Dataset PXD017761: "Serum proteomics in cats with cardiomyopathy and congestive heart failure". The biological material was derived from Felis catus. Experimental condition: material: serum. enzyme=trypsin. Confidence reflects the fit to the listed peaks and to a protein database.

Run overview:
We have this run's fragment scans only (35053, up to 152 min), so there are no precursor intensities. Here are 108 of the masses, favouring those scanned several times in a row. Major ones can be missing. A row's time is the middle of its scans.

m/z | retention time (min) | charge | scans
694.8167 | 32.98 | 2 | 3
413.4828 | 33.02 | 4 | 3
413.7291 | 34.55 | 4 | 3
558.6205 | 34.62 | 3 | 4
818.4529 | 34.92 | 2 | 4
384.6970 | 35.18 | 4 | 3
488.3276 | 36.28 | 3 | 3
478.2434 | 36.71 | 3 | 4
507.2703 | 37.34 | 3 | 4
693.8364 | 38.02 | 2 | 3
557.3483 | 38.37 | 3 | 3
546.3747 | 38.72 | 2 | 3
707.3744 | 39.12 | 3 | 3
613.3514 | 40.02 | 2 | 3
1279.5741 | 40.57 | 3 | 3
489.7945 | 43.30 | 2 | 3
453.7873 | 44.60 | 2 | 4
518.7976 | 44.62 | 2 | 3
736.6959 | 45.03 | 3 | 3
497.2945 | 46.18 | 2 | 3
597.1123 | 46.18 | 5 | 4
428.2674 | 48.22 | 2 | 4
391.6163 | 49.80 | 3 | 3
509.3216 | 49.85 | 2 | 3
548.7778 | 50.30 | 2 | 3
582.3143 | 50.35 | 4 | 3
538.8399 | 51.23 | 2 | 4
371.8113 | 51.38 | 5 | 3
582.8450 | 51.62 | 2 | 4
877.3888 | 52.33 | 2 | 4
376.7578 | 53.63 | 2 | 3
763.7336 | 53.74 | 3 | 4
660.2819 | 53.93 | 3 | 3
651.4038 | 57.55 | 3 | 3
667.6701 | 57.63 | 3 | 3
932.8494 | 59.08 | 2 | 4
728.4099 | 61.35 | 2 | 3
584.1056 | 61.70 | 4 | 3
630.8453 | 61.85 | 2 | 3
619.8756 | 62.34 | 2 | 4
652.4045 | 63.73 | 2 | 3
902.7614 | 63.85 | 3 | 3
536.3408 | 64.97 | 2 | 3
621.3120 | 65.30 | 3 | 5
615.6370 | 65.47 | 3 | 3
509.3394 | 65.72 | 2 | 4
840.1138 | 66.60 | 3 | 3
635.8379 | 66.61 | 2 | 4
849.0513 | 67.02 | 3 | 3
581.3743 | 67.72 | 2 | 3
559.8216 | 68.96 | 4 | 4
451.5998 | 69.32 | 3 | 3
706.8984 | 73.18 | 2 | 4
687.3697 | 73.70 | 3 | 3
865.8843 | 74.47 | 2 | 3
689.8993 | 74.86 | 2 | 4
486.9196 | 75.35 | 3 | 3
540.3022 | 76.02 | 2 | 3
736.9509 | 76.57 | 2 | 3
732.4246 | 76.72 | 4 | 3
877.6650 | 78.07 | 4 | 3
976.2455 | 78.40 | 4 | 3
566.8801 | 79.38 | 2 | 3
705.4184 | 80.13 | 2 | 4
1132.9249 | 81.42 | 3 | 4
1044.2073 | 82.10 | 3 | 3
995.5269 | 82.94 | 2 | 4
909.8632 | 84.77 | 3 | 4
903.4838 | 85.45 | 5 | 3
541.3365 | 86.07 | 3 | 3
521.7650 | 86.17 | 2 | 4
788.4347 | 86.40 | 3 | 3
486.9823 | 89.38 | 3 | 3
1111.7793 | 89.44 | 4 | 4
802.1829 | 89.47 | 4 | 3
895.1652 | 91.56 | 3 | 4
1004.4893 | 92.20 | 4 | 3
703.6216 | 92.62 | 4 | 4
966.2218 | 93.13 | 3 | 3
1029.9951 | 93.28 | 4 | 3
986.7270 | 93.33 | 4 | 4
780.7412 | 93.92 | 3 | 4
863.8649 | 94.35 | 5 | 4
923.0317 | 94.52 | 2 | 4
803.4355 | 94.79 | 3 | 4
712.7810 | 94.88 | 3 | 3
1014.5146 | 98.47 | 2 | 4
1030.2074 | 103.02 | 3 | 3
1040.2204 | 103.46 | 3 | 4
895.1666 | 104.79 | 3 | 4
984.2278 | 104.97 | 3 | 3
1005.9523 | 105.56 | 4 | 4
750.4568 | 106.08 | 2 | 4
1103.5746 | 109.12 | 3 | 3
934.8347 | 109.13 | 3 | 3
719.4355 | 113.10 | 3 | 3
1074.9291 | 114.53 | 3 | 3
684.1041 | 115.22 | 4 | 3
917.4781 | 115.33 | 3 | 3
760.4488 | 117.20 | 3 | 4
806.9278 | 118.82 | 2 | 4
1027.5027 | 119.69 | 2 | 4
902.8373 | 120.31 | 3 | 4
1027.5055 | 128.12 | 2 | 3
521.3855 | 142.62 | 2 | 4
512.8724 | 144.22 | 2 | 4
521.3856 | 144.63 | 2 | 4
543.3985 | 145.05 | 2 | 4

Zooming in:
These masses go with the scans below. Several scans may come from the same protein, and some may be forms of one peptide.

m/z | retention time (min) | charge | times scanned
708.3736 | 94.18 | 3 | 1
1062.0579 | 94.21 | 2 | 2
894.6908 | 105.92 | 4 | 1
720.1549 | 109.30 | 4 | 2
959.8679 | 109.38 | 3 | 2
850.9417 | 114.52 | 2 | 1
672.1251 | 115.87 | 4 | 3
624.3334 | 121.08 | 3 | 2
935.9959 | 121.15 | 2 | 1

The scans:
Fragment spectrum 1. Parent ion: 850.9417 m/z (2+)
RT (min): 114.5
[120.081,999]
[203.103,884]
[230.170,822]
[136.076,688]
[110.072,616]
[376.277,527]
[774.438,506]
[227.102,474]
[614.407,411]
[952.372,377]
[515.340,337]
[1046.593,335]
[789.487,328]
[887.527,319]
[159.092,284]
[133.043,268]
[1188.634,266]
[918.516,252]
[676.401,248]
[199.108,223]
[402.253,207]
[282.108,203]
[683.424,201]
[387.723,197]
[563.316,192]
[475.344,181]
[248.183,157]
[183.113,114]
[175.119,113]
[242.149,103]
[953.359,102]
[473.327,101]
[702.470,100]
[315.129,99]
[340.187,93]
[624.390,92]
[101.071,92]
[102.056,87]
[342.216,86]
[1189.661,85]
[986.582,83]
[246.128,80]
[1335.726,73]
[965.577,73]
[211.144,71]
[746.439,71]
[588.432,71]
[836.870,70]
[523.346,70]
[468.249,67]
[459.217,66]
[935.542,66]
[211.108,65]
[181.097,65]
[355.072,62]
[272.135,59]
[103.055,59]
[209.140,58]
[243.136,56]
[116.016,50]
Assigned peaks: 203.10 y2, 402.25 b2, 515.34 b3, 614.41 b4, 774.44 b5, 887.53 b6, 986.58 b7, 1188.63 b9, 1335.73 b10, 746.44 a5, 120.08 Imm-F, 133.04 Imm-C(cam), 136.08 Imm-Y, 230.17 intact tag
Leading candidate: [TMT6plex]-ATLVC[Carbamidomethyl]LVSDFYPS
Reliability: firm

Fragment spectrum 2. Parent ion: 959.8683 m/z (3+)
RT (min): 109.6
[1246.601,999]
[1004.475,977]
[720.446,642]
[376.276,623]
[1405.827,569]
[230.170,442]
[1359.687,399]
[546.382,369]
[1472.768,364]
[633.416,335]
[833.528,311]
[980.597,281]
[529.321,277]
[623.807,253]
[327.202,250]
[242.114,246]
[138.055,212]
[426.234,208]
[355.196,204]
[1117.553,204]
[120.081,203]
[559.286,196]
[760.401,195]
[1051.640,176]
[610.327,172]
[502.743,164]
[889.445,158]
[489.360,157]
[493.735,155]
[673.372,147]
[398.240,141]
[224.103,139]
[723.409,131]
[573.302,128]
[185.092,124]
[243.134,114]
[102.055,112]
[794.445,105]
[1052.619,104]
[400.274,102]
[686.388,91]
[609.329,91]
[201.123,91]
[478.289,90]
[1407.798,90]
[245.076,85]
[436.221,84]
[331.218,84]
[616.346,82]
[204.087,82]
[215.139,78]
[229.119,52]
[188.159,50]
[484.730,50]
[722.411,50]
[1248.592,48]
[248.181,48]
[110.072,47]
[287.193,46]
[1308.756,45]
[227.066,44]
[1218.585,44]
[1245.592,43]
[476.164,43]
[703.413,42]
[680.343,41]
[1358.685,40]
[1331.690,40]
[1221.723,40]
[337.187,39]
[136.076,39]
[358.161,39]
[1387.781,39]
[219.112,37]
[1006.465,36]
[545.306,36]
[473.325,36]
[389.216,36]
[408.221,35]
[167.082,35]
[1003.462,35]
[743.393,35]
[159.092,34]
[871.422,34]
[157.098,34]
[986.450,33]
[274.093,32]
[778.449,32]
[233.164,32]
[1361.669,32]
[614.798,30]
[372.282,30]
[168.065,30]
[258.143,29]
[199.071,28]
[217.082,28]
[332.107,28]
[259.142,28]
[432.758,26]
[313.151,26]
Assigned peaks: 376.28 y1, 489.36 y2, 546.38 y3, 633.42 y4, 720.45 y5, 833.53 y6, 980.60 y7, 1051.64 y8, 1221.72 y10, 1308.76 y11, 1405.83 y12, 703.41 y12^2, 287.19 b1, 400.27 b2, 529.32 b3, 616.35 b4, 673.37 b5, 760.40 b6, 889.45 b7, 1004.48 b8, 1117.55 b9, 1246.60 b10, 1359.69 b11, 1472.77 b12, 986.45 b8-H2O, 372.28 a2, 1331.69 a11, 157.10 PS-CO internal, 167.08 PS-H2O internal, 185.09 PS internal, 199.07 ES-H2O internal, 201.12 IS internal, 215.14 IE-CO internal, 217.08 ES internal, 219.11 AF internal, 224.10 PSG-H2O internal, 227.07 ED-H2O internal, 229.12 DL internal, 242.11 PSG internal, 243.13 IE internal, 245.08 ED internal, 258.14 SGL internal, 332.11 SED internal, 355.20 LPSG internal, 358.16 EDL internal, 389.22 GLAF internal, 426.23 PSGLA internal, 573.30 PSGLAF internal, 102.06 Imm-E, 120.08 Imm-F, 230.17 intact tag
Leading candidate: [TMT6plex]-GIESGSEDLEILPSGLAFISSGLK[TMT6plex]
Reliability: firm

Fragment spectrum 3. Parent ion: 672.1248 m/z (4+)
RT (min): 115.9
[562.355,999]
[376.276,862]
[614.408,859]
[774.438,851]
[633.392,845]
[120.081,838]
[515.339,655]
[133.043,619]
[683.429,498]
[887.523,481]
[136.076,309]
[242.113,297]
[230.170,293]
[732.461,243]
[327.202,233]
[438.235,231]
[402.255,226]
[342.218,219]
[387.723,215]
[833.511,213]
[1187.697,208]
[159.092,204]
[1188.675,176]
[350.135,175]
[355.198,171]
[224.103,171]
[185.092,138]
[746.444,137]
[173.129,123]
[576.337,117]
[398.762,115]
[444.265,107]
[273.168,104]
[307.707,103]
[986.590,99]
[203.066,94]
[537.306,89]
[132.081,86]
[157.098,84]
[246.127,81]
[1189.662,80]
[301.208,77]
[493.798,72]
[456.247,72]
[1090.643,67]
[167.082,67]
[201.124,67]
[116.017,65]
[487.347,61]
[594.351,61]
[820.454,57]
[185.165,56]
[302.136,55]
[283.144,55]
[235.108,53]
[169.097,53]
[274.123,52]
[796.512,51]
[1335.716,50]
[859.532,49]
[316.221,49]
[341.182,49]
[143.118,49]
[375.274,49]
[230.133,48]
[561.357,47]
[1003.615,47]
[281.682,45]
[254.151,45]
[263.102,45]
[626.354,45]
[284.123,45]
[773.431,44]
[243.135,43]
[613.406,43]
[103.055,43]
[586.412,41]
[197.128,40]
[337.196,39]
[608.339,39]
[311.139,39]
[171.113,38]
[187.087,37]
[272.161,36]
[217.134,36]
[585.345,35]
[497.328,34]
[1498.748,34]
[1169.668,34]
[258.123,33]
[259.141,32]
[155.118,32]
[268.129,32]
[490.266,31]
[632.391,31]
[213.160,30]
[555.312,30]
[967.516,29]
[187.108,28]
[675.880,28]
Relative to scan 1, this peptide measures about 984.60 Da heavier. The peaks in common include scan 1's b2, b3, b4, b5, b6, b7 and b10. Moved by the same mass: scan 1's y2 to 1187.70 (y9 here).
Assigned peaks: 376.28 y1, 562.36 y2, 281.68 y2^2, 633.39 y3, 732.46 y4, 833.51 y5, 1003.62 y7, 1090.64 y8, 1187.70 y9, 594.35 y9^2, 675.88 y10^2, 301.21 b1, 402.26 b2, 515.34 b3, 614.41 b4, 774.44 b5, 887.52 b6, 986.59 b7, 1335.72 b10, 273.17 y2-NH3^2, 493.80 y7-NH3^2, 585.35 y9-H2O^2, 497.33 b3-H2O, 487.35 a3, 586.41 a4, 746.44 a5, 859.53 a6, 143.12 GL-CO internal, 157.10 PS-CO internal, 167.08 PS-H2O internal, 169.10 VS-H2O internal, 171.11 GL internal, 173.13 TV-CO internal, 185.09 PS internal, 185.17 LV-CO internal, 187.11 VS internal, 201.12 TV internal, 203.07 SD internal, 213.16 LV internal, 224.10 PSG-H2O internal, 235.11 DF-CO internal, 242.11 PSG internal, 246.13 C[Carbamidomethyl]L-CO internal, 254.15 GLT-H2O internal, 258.12 AW internal, 263.10 DF internal, 272.16 GLT internal, 274.12 C[Carbamidomethyl]L internal, 283.14 FY-CO internal, 284.12 VSD-H2O internal, 302.14 VSD internal, 311.14 FY internal, 350.14 SDF internal, 355.20 PSGL internal, 456.25 PSGLT internal, 555.31 PSGLTV internal, 120.08 Imm-F, 133.04 Imm-C(cam), 136.08 Imm-Y, 159.09 Imm-W, 230.17 intact tag
Leading candidate: [TMT6plex]-ATLVC[Carbamidomethyl]LVSDFYPSGLTVAWK[TMT6plex]
Reliability: firm

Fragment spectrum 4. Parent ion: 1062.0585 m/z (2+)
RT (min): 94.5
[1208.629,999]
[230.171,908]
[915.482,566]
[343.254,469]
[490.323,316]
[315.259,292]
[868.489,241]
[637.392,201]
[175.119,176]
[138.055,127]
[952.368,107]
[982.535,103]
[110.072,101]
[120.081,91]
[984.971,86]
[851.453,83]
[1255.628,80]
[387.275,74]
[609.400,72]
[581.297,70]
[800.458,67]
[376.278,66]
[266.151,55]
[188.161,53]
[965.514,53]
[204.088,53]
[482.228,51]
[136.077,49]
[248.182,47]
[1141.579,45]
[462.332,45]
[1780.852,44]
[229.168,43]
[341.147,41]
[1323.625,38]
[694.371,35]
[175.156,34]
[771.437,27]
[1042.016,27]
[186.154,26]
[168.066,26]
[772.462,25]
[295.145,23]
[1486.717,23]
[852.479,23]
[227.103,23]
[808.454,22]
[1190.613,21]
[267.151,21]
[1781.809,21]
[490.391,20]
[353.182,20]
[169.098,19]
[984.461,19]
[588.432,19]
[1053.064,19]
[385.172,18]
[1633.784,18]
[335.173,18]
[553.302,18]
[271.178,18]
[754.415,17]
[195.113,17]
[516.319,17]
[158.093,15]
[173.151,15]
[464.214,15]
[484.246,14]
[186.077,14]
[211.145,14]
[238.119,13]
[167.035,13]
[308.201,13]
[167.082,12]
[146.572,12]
Assigned peaks: 175.12 y1, 387.28 y3, 516.32 y4, 771.44 y7, 868.49 y8, 982.54 y9, 1208.63 y11, 1486.72 y13, 1633.78 y14, 1780.85 y15, 343.25 b1, 490.32 b2, 637.39 b3, 800.46 b4, 915.48 b5, 1141.58 b7, 1255.63 b8, 158.09 y1-NH3, 271.18 y2-NH3, 754.42 y7-NH3, 965.51 y9-NH3, 1190.61 y11-H2O, 315.26 a1, 462.33 a2, 609.40 a3, 772.46 a4, 169.10 PA internal, 195.11 PP internal, 227.10 PE internal, 266.15 PPA internal, 267.15 FF-CO internal, 295.15 FF internal, 341.15 PEN internal, 353.18 PPAS internal, 385.17 PASE internal, 482.23 PPASE internal, 581.30 PPASEV internal, 120.08 Imm-F, 136.08 Imm-Y, 230.17 intact tag
Leading candidate: [TMT6plex]-IFFYDPENPPASEVIR
Reliability: firm

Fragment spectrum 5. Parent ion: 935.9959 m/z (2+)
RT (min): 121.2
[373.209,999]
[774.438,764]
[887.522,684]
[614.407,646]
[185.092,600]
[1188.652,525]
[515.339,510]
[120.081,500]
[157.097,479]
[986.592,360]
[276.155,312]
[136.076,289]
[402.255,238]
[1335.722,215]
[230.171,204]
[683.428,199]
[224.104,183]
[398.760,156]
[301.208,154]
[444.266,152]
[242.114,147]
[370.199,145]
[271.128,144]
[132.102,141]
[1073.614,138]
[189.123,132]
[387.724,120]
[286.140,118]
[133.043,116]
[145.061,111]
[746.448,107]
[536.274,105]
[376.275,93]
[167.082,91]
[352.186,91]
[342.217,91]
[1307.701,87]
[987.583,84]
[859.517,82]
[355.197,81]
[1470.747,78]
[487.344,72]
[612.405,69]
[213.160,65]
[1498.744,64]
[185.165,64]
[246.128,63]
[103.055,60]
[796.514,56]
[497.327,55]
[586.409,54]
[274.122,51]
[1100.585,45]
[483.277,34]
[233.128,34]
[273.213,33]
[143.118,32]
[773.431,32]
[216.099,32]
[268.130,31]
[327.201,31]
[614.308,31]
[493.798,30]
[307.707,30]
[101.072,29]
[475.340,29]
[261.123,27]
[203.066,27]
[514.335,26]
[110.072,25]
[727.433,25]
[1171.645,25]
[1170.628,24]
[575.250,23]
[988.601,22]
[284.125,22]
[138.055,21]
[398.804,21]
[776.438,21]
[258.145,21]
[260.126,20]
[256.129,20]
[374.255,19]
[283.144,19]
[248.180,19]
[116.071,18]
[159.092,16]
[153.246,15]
Compared with scan 1, the neutral mass is about 170.11 Da heavier. The peaks in common include scan 1's b2, b3, b4, b5, b6, b7, b9 and b10. Shifted by that mass: scan 1's y2 to 373.21 (y4 here).
Assigned peaks: 132.10 y1, 189.12 y2, 276.16 y3, 373.21 y4, 536.27 y5, 301.21 b1, 402.26 b2, 515.34 b3, 614.41 b4, 774.44 b5, 887.52 b6, 986.59 b7, 1073.61 b8, 1188.65 b9, 1335.72 b10, 258.15 y3-H2O, 355.20 y4-H2O, 497.33 b3-H2O, 273.21 a1, 487.34 a3, 586.41 a4, 746.45 a5, 145.06 SG internal, 157.10 PS-CO internal, 167.08 PS-H2O internal, 185.09 PS internal, 185.17 LV-CO internal, 203.07 SD internal, 213.16 LV internal, 224.10 PSG-H2O internal, 233.13 YP-CO internal, 242.11 PSG internal, 246.13 C[Carbamidomethyl]L-CO internal, 261.12 YP internal, 274.12 C[Carbamidomethyl]L internal, 120.08 Imm-F, 133.04 Imm-C(cam), 136.08 Imm-Y, 230.17 intact tag
Leading candidate: [TMT6plex]-ATLVC[Carbamidomethyl]LVSDFYPSGL
Reliability: firm

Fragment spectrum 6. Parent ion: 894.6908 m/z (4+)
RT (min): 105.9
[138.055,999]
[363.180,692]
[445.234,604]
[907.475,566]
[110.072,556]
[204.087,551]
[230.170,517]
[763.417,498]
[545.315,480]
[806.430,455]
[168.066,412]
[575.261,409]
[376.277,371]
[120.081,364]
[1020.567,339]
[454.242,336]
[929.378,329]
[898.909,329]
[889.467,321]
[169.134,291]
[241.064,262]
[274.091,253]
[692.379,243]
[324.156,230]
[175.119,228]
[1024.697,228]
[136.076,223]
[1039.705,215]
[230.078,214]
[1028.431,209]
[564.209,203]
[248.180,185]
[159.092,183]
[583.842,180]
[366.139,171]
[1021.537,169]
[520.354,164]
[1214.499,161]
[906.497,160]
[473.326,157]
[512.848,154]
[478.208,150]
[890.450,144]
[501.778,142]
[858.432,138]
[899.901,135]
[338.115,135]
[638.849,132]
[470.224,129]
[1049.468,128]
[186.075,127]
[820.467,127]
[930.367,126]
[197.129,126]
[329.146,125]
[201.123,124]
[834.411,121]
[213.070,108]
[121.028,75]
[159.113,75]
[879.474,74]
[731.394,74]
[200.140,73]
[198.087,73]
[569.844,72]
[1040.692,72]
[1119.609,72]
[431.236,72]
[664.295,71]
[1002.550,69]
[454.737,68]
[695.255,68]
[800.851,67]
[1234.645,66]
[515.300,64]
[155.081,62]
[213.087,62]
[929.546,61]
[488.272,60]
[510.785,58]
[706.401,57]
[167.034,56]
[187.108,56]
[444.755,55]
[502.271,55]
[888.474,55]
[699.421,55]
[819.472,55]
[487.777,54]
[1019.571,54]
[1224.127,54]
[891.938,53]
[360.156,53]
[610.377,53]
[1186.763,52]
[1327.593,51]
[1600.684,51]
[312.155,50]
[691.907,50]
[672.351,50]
Assigned peaks: 175.12 y1, 545.32 b3, 692.38 b4, 806.43 b5, 907.48 b6, 1020.57 b7, 1119.61 b8, 1234.65 b9, 889.47 b6-H2O, 890.45 b6-NH3, 1002.55 b7-H2O, 879.47 a6, 312.16 VDP internal, 329.15 VDN internal, 470.22 PVTGD internal, 110.07 Imm-H, 120.08 Imm-F, 159.09 Imm-W, 230.17 intact tag
Leading candidate: [TMT6plex]-SLDFNTLVDNISVDPVTGDLWVGC[Carbamidomethyl]HPNGM[Oxidation]R selected as M+2
Reliability: tentative
Close rivals: [TMT6plex]-SLDFNTLVDNISVDPVTGDLWVGC[Carbamidomethyl]H[Oxidation]PNGMR selected as M+2 - speculative; [TMT6plex]-SLDFNTLVDNISVDPVTGDLWVGC[Carbamidomethyl]HP[Oxidation]NGMR selected as M+2 - speculative; [TMT6plex]-SLDFNTLVDNISVDPVTGDLWVGC[Carbamidomethyl]HPN[Deamidated]GM[Oxidation]R selected as M+1 - speculative

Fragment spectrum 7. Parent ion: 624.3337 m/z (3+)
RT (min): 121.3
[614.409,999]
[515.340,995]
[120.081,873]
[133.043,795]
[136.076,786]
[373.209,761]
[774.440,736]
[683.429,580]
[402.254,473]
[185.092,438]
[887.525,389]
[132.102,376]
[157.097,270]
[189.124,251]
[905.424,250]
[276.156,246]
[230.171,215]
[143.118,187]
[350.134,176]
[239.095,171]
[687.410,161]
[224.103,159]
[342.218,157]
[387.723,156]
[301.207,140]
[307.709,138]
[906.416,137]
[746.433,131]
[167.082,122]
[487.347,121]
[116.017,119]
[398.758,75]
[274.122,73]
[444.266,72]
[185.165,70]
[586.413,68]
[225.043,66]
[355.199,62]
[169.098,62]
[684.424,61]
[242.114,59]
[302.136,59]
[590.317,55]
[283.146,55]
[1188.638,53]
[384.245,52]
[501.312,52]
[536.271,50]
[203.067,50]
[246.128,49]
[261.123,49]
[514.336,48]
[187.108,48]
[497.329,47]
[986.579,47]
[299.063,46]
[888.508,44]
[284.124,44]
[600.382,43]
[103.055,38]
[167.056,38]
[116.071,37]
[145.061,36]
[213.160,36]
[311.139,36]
The same neutral mass as scan 5, in a different charge state and at about the same time. Recurring here: scan 5's b5, b6, b9, y1, y2, y3, y4 and y5.
Assigned peaks: 132.10 y1, 189.12 y2, 276.16 y3, 373.21 y4, 536.27 y5, 301.21 b1, 402.25 b2, 515.34 b3, 614.41 b4, 774.44 b5, 887.53 b6, 1188.64 b9, 355.20 y4-H2O, 384.25 b2-H2O, 497.33 b3-H2O, 487.35 a3, 586.41 a4, 145.06 SG internal, 157.10 PS-CO internal, 167.08 PS-H2O internal, 169.10 VS-H2O internal, 185.09 PS internal, 185.17 LV-CO internal, 187.11 VS internal, 203.07 SD internal, 213.16 LV internal, 224.10 PSG-H2O internal, 242.11 PSG internal, 246.13 C[Carbamidomethyl]L-CO internal, 261.12 YP internal, 274.12 C[Carbamidomethyl]L internal, 283.15 FY-CO internal, 284.12 VSD-H2O internal, 302.14 VSD internal, 311.14 FY internal, 350.13 SDF internal, 120.08 Imm-F, 133.04 Imm-C(cam), 136.08 Imm-Y, 230.17 intact tag
Leading candidate: [TMT6plex]-ATLVC[Carbamidomethyl]LVSDFYPSGL
Reliability: firm

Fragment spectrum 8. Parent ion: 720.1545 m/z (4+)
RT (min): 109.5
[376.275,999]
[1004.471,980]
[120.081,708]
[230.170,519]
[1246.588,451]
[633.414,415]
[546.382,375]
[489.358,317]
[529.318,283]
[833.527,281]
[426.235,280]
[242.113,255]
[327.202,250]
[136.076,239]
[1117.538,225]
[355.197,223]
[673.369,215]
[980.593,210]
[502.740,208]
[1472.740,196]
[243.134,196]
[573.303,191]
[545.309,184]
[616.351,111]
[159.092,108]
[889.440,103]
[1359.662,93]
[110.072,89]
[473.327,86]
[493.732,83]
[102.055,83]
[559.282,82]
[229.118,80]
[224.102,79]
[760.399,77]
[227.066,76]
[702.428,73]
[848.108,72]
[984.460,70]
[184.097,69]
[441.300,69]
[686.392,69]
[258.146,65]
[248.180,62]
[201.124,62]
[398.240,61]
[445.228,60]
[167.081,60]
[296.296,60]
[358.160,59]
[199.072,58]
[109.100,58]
The same neutral mass as scan 2, in a different charge state and at about the same time. Shared peaks include that scan's b11, b12, y1, y2, y3, y4, y6 and y7.
Assigned peaks: 376.28 y1, 489.36 y2, 546.38 y3, 633.41 y4, 833.53 y6, 980.59 y7, 529.32 b3, 616.35 b4, 673.37 b5, 760.40 b6, 889.44 b7, 1004.47 b8, 1117.54 b9, 1246.59 b10, 1359.66 b11, 1472.74 b12, 702.43 y5-H2O, 201.12 IS internal, 224.10 PSG-H2O internal, 229.12 DL internal, 242.11 PSG internal, 243.13 IE internal, 258.15 SGL internal, 355.20 LPSG internal, 358.16 EDL internal, 426.24 PSGLA internal, 573.30 PSGLAF internal, 102.06 Imm-E, 120.08 Imm-F, 230.17 intact tag
Leading candidate: [TMT6plex]-GIESGSEDLEILPSGLAFISSGLK[TMT6plex]
Reliability: firm

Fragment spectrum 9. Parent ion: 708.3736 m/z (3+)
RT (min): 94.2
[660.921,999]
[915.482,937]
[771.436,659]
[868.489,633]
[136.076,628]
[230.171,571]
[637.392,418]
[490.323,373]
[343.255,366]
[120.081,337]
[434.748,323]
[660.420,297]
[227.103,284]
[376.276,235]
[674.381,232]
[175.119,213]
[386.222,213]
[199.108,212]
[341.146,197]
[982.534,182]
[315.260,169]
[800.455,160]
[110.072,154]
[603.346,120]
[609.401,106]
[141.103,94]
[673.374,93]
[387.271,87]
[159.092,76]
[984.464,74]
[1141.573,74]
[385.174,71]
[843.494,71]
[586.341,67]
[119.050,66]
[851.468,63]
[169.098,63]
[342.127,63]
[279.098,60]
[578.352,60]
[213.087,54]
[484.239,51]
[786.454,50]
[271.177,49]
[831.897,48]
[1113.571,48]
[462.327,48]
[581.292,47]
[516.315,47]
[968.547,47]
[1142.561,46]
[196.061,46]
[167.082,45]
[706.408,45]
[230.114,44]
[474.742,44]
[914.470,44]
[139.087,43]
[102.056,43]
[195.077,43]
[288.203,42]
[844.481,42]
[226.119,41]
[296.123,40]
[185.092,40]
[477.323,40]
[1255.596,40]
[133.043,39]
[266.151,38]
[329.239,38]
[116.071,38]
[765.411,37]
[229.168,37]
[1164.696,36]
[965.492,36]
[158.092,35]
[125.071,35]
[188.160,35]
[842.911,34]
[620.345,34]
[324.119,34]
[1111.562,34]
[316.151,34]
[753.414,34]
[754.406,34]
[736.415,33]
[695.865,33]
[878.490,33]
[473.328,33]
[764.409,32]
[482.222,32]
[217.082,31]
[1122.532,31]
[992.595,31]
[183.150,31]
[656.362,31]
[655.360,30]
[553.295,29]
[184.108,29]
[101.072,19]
Same neutral mass as scan 4, in a different charge state and at about the same time. The peaks in common include that scan's b5, b7, y1, y3, y4, y7, y8 and y9.
Assigned peaks: 175.12 y1, 288.20 y2, 387.27 y3, 516.32 y4, 603.35 y5, 674.38 y6, 771.44 y7, 386.22 y7^2, 868.49 y8, 434.75 y8^2, 982.53 y9, 343.26 b1, 490.32 b2, 637.39 b3, 800.46 b4, 915.48 b5, 1141.57 b7, 158.09 y1-NH3, 271.18 y2-NH3, 754.41 y7-NH3, 851.47 y8-NH3, 315.26 a1, 462.33 a2, 609.40 a3, 141.10 PA-CO internal, 169.10 PA internal, 185.09 DP-CO internal, 199.11 PE-CO internal, 213.09 DP internal, 217.08 SE internal, 227.10 PE internal, 266.15 PPA internal, 279.10 YD internal, 316.15 SEV internal, 324.12 DPE-H2O internal, 341.15 PEN internal, 342.13 DPE internal, 385.17 PASE internal, 482.22 PPASE internal, 484.24 PASEV internal, 581.29 PPASEV internal, 102.06 Imm-E, 120.08 Imm-F, 136.08 Imm-Y, 230.17 intact tag
Leading candidate: [TMT6plex]-IFFYDPENPPASEVIR
Reliability: firm

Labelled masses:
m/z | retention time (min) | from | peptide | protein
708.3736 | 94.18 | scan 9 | [TMT6plex]-IFFYDPENPPASEVIR | PON1
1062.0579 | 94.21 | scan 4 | [TMT6plex]-IFFYDPENPPASEVIR | PON1
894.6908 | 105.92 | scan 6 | [TMT6plex]-SLDFNTLVDNISVDPVTGDLWVGC[Carbamidomethyl]HPNGM[Oxidation]R selected as M+2 (only a guess) | PON1, if the peptide is right
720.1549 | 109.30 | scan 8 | [TMT6plex]-GIESGSEDLEILPSGLAFISSGLK[TMT6plex] | PON1
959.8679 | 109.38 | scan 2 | [TMT6plex]-GIESGSEDLEILPSGLAFISSGLK[TMT6plex] | PON1
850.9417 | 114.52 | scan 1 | [TMT6plex]-ATLVC[Carbamidomethyl]LVSDFYPS | Ig lambda variable (A0A291NHC3)
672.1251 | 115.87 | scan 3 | [TMT6plex]-ATLVC[Carbamidomethyl]LVSDFYPSGLTVAWK[TMT6plex] | Ig lambda variable (A0A291NHC3)
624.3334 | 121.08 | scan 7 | [TMT6plex]-ATLVC[Carbamidomethyl]LVSDFYPSGL | Ig lambda variable (A0A291NHC3)
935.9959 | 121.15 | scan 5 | [TMT6plex]-ATLVC[Carbamidomethyl]LVSDFYPSGL | Ig lambda variable (A0A291NHC3)

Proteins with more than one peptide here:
- Scans 1, 3, 5 and 7: 3 peptides of Ig lambda variable (A0A291NHC3). These scans cover residues 159-178 of its 197 residues.
- Scans 2, 4, 8 and 9: 2 peptides of Paraoxonase (PON1, A0ABI7WBS0). These scans cover residues 47-70 and 291-306 of its 333 residues. Scan 6 may belong here too.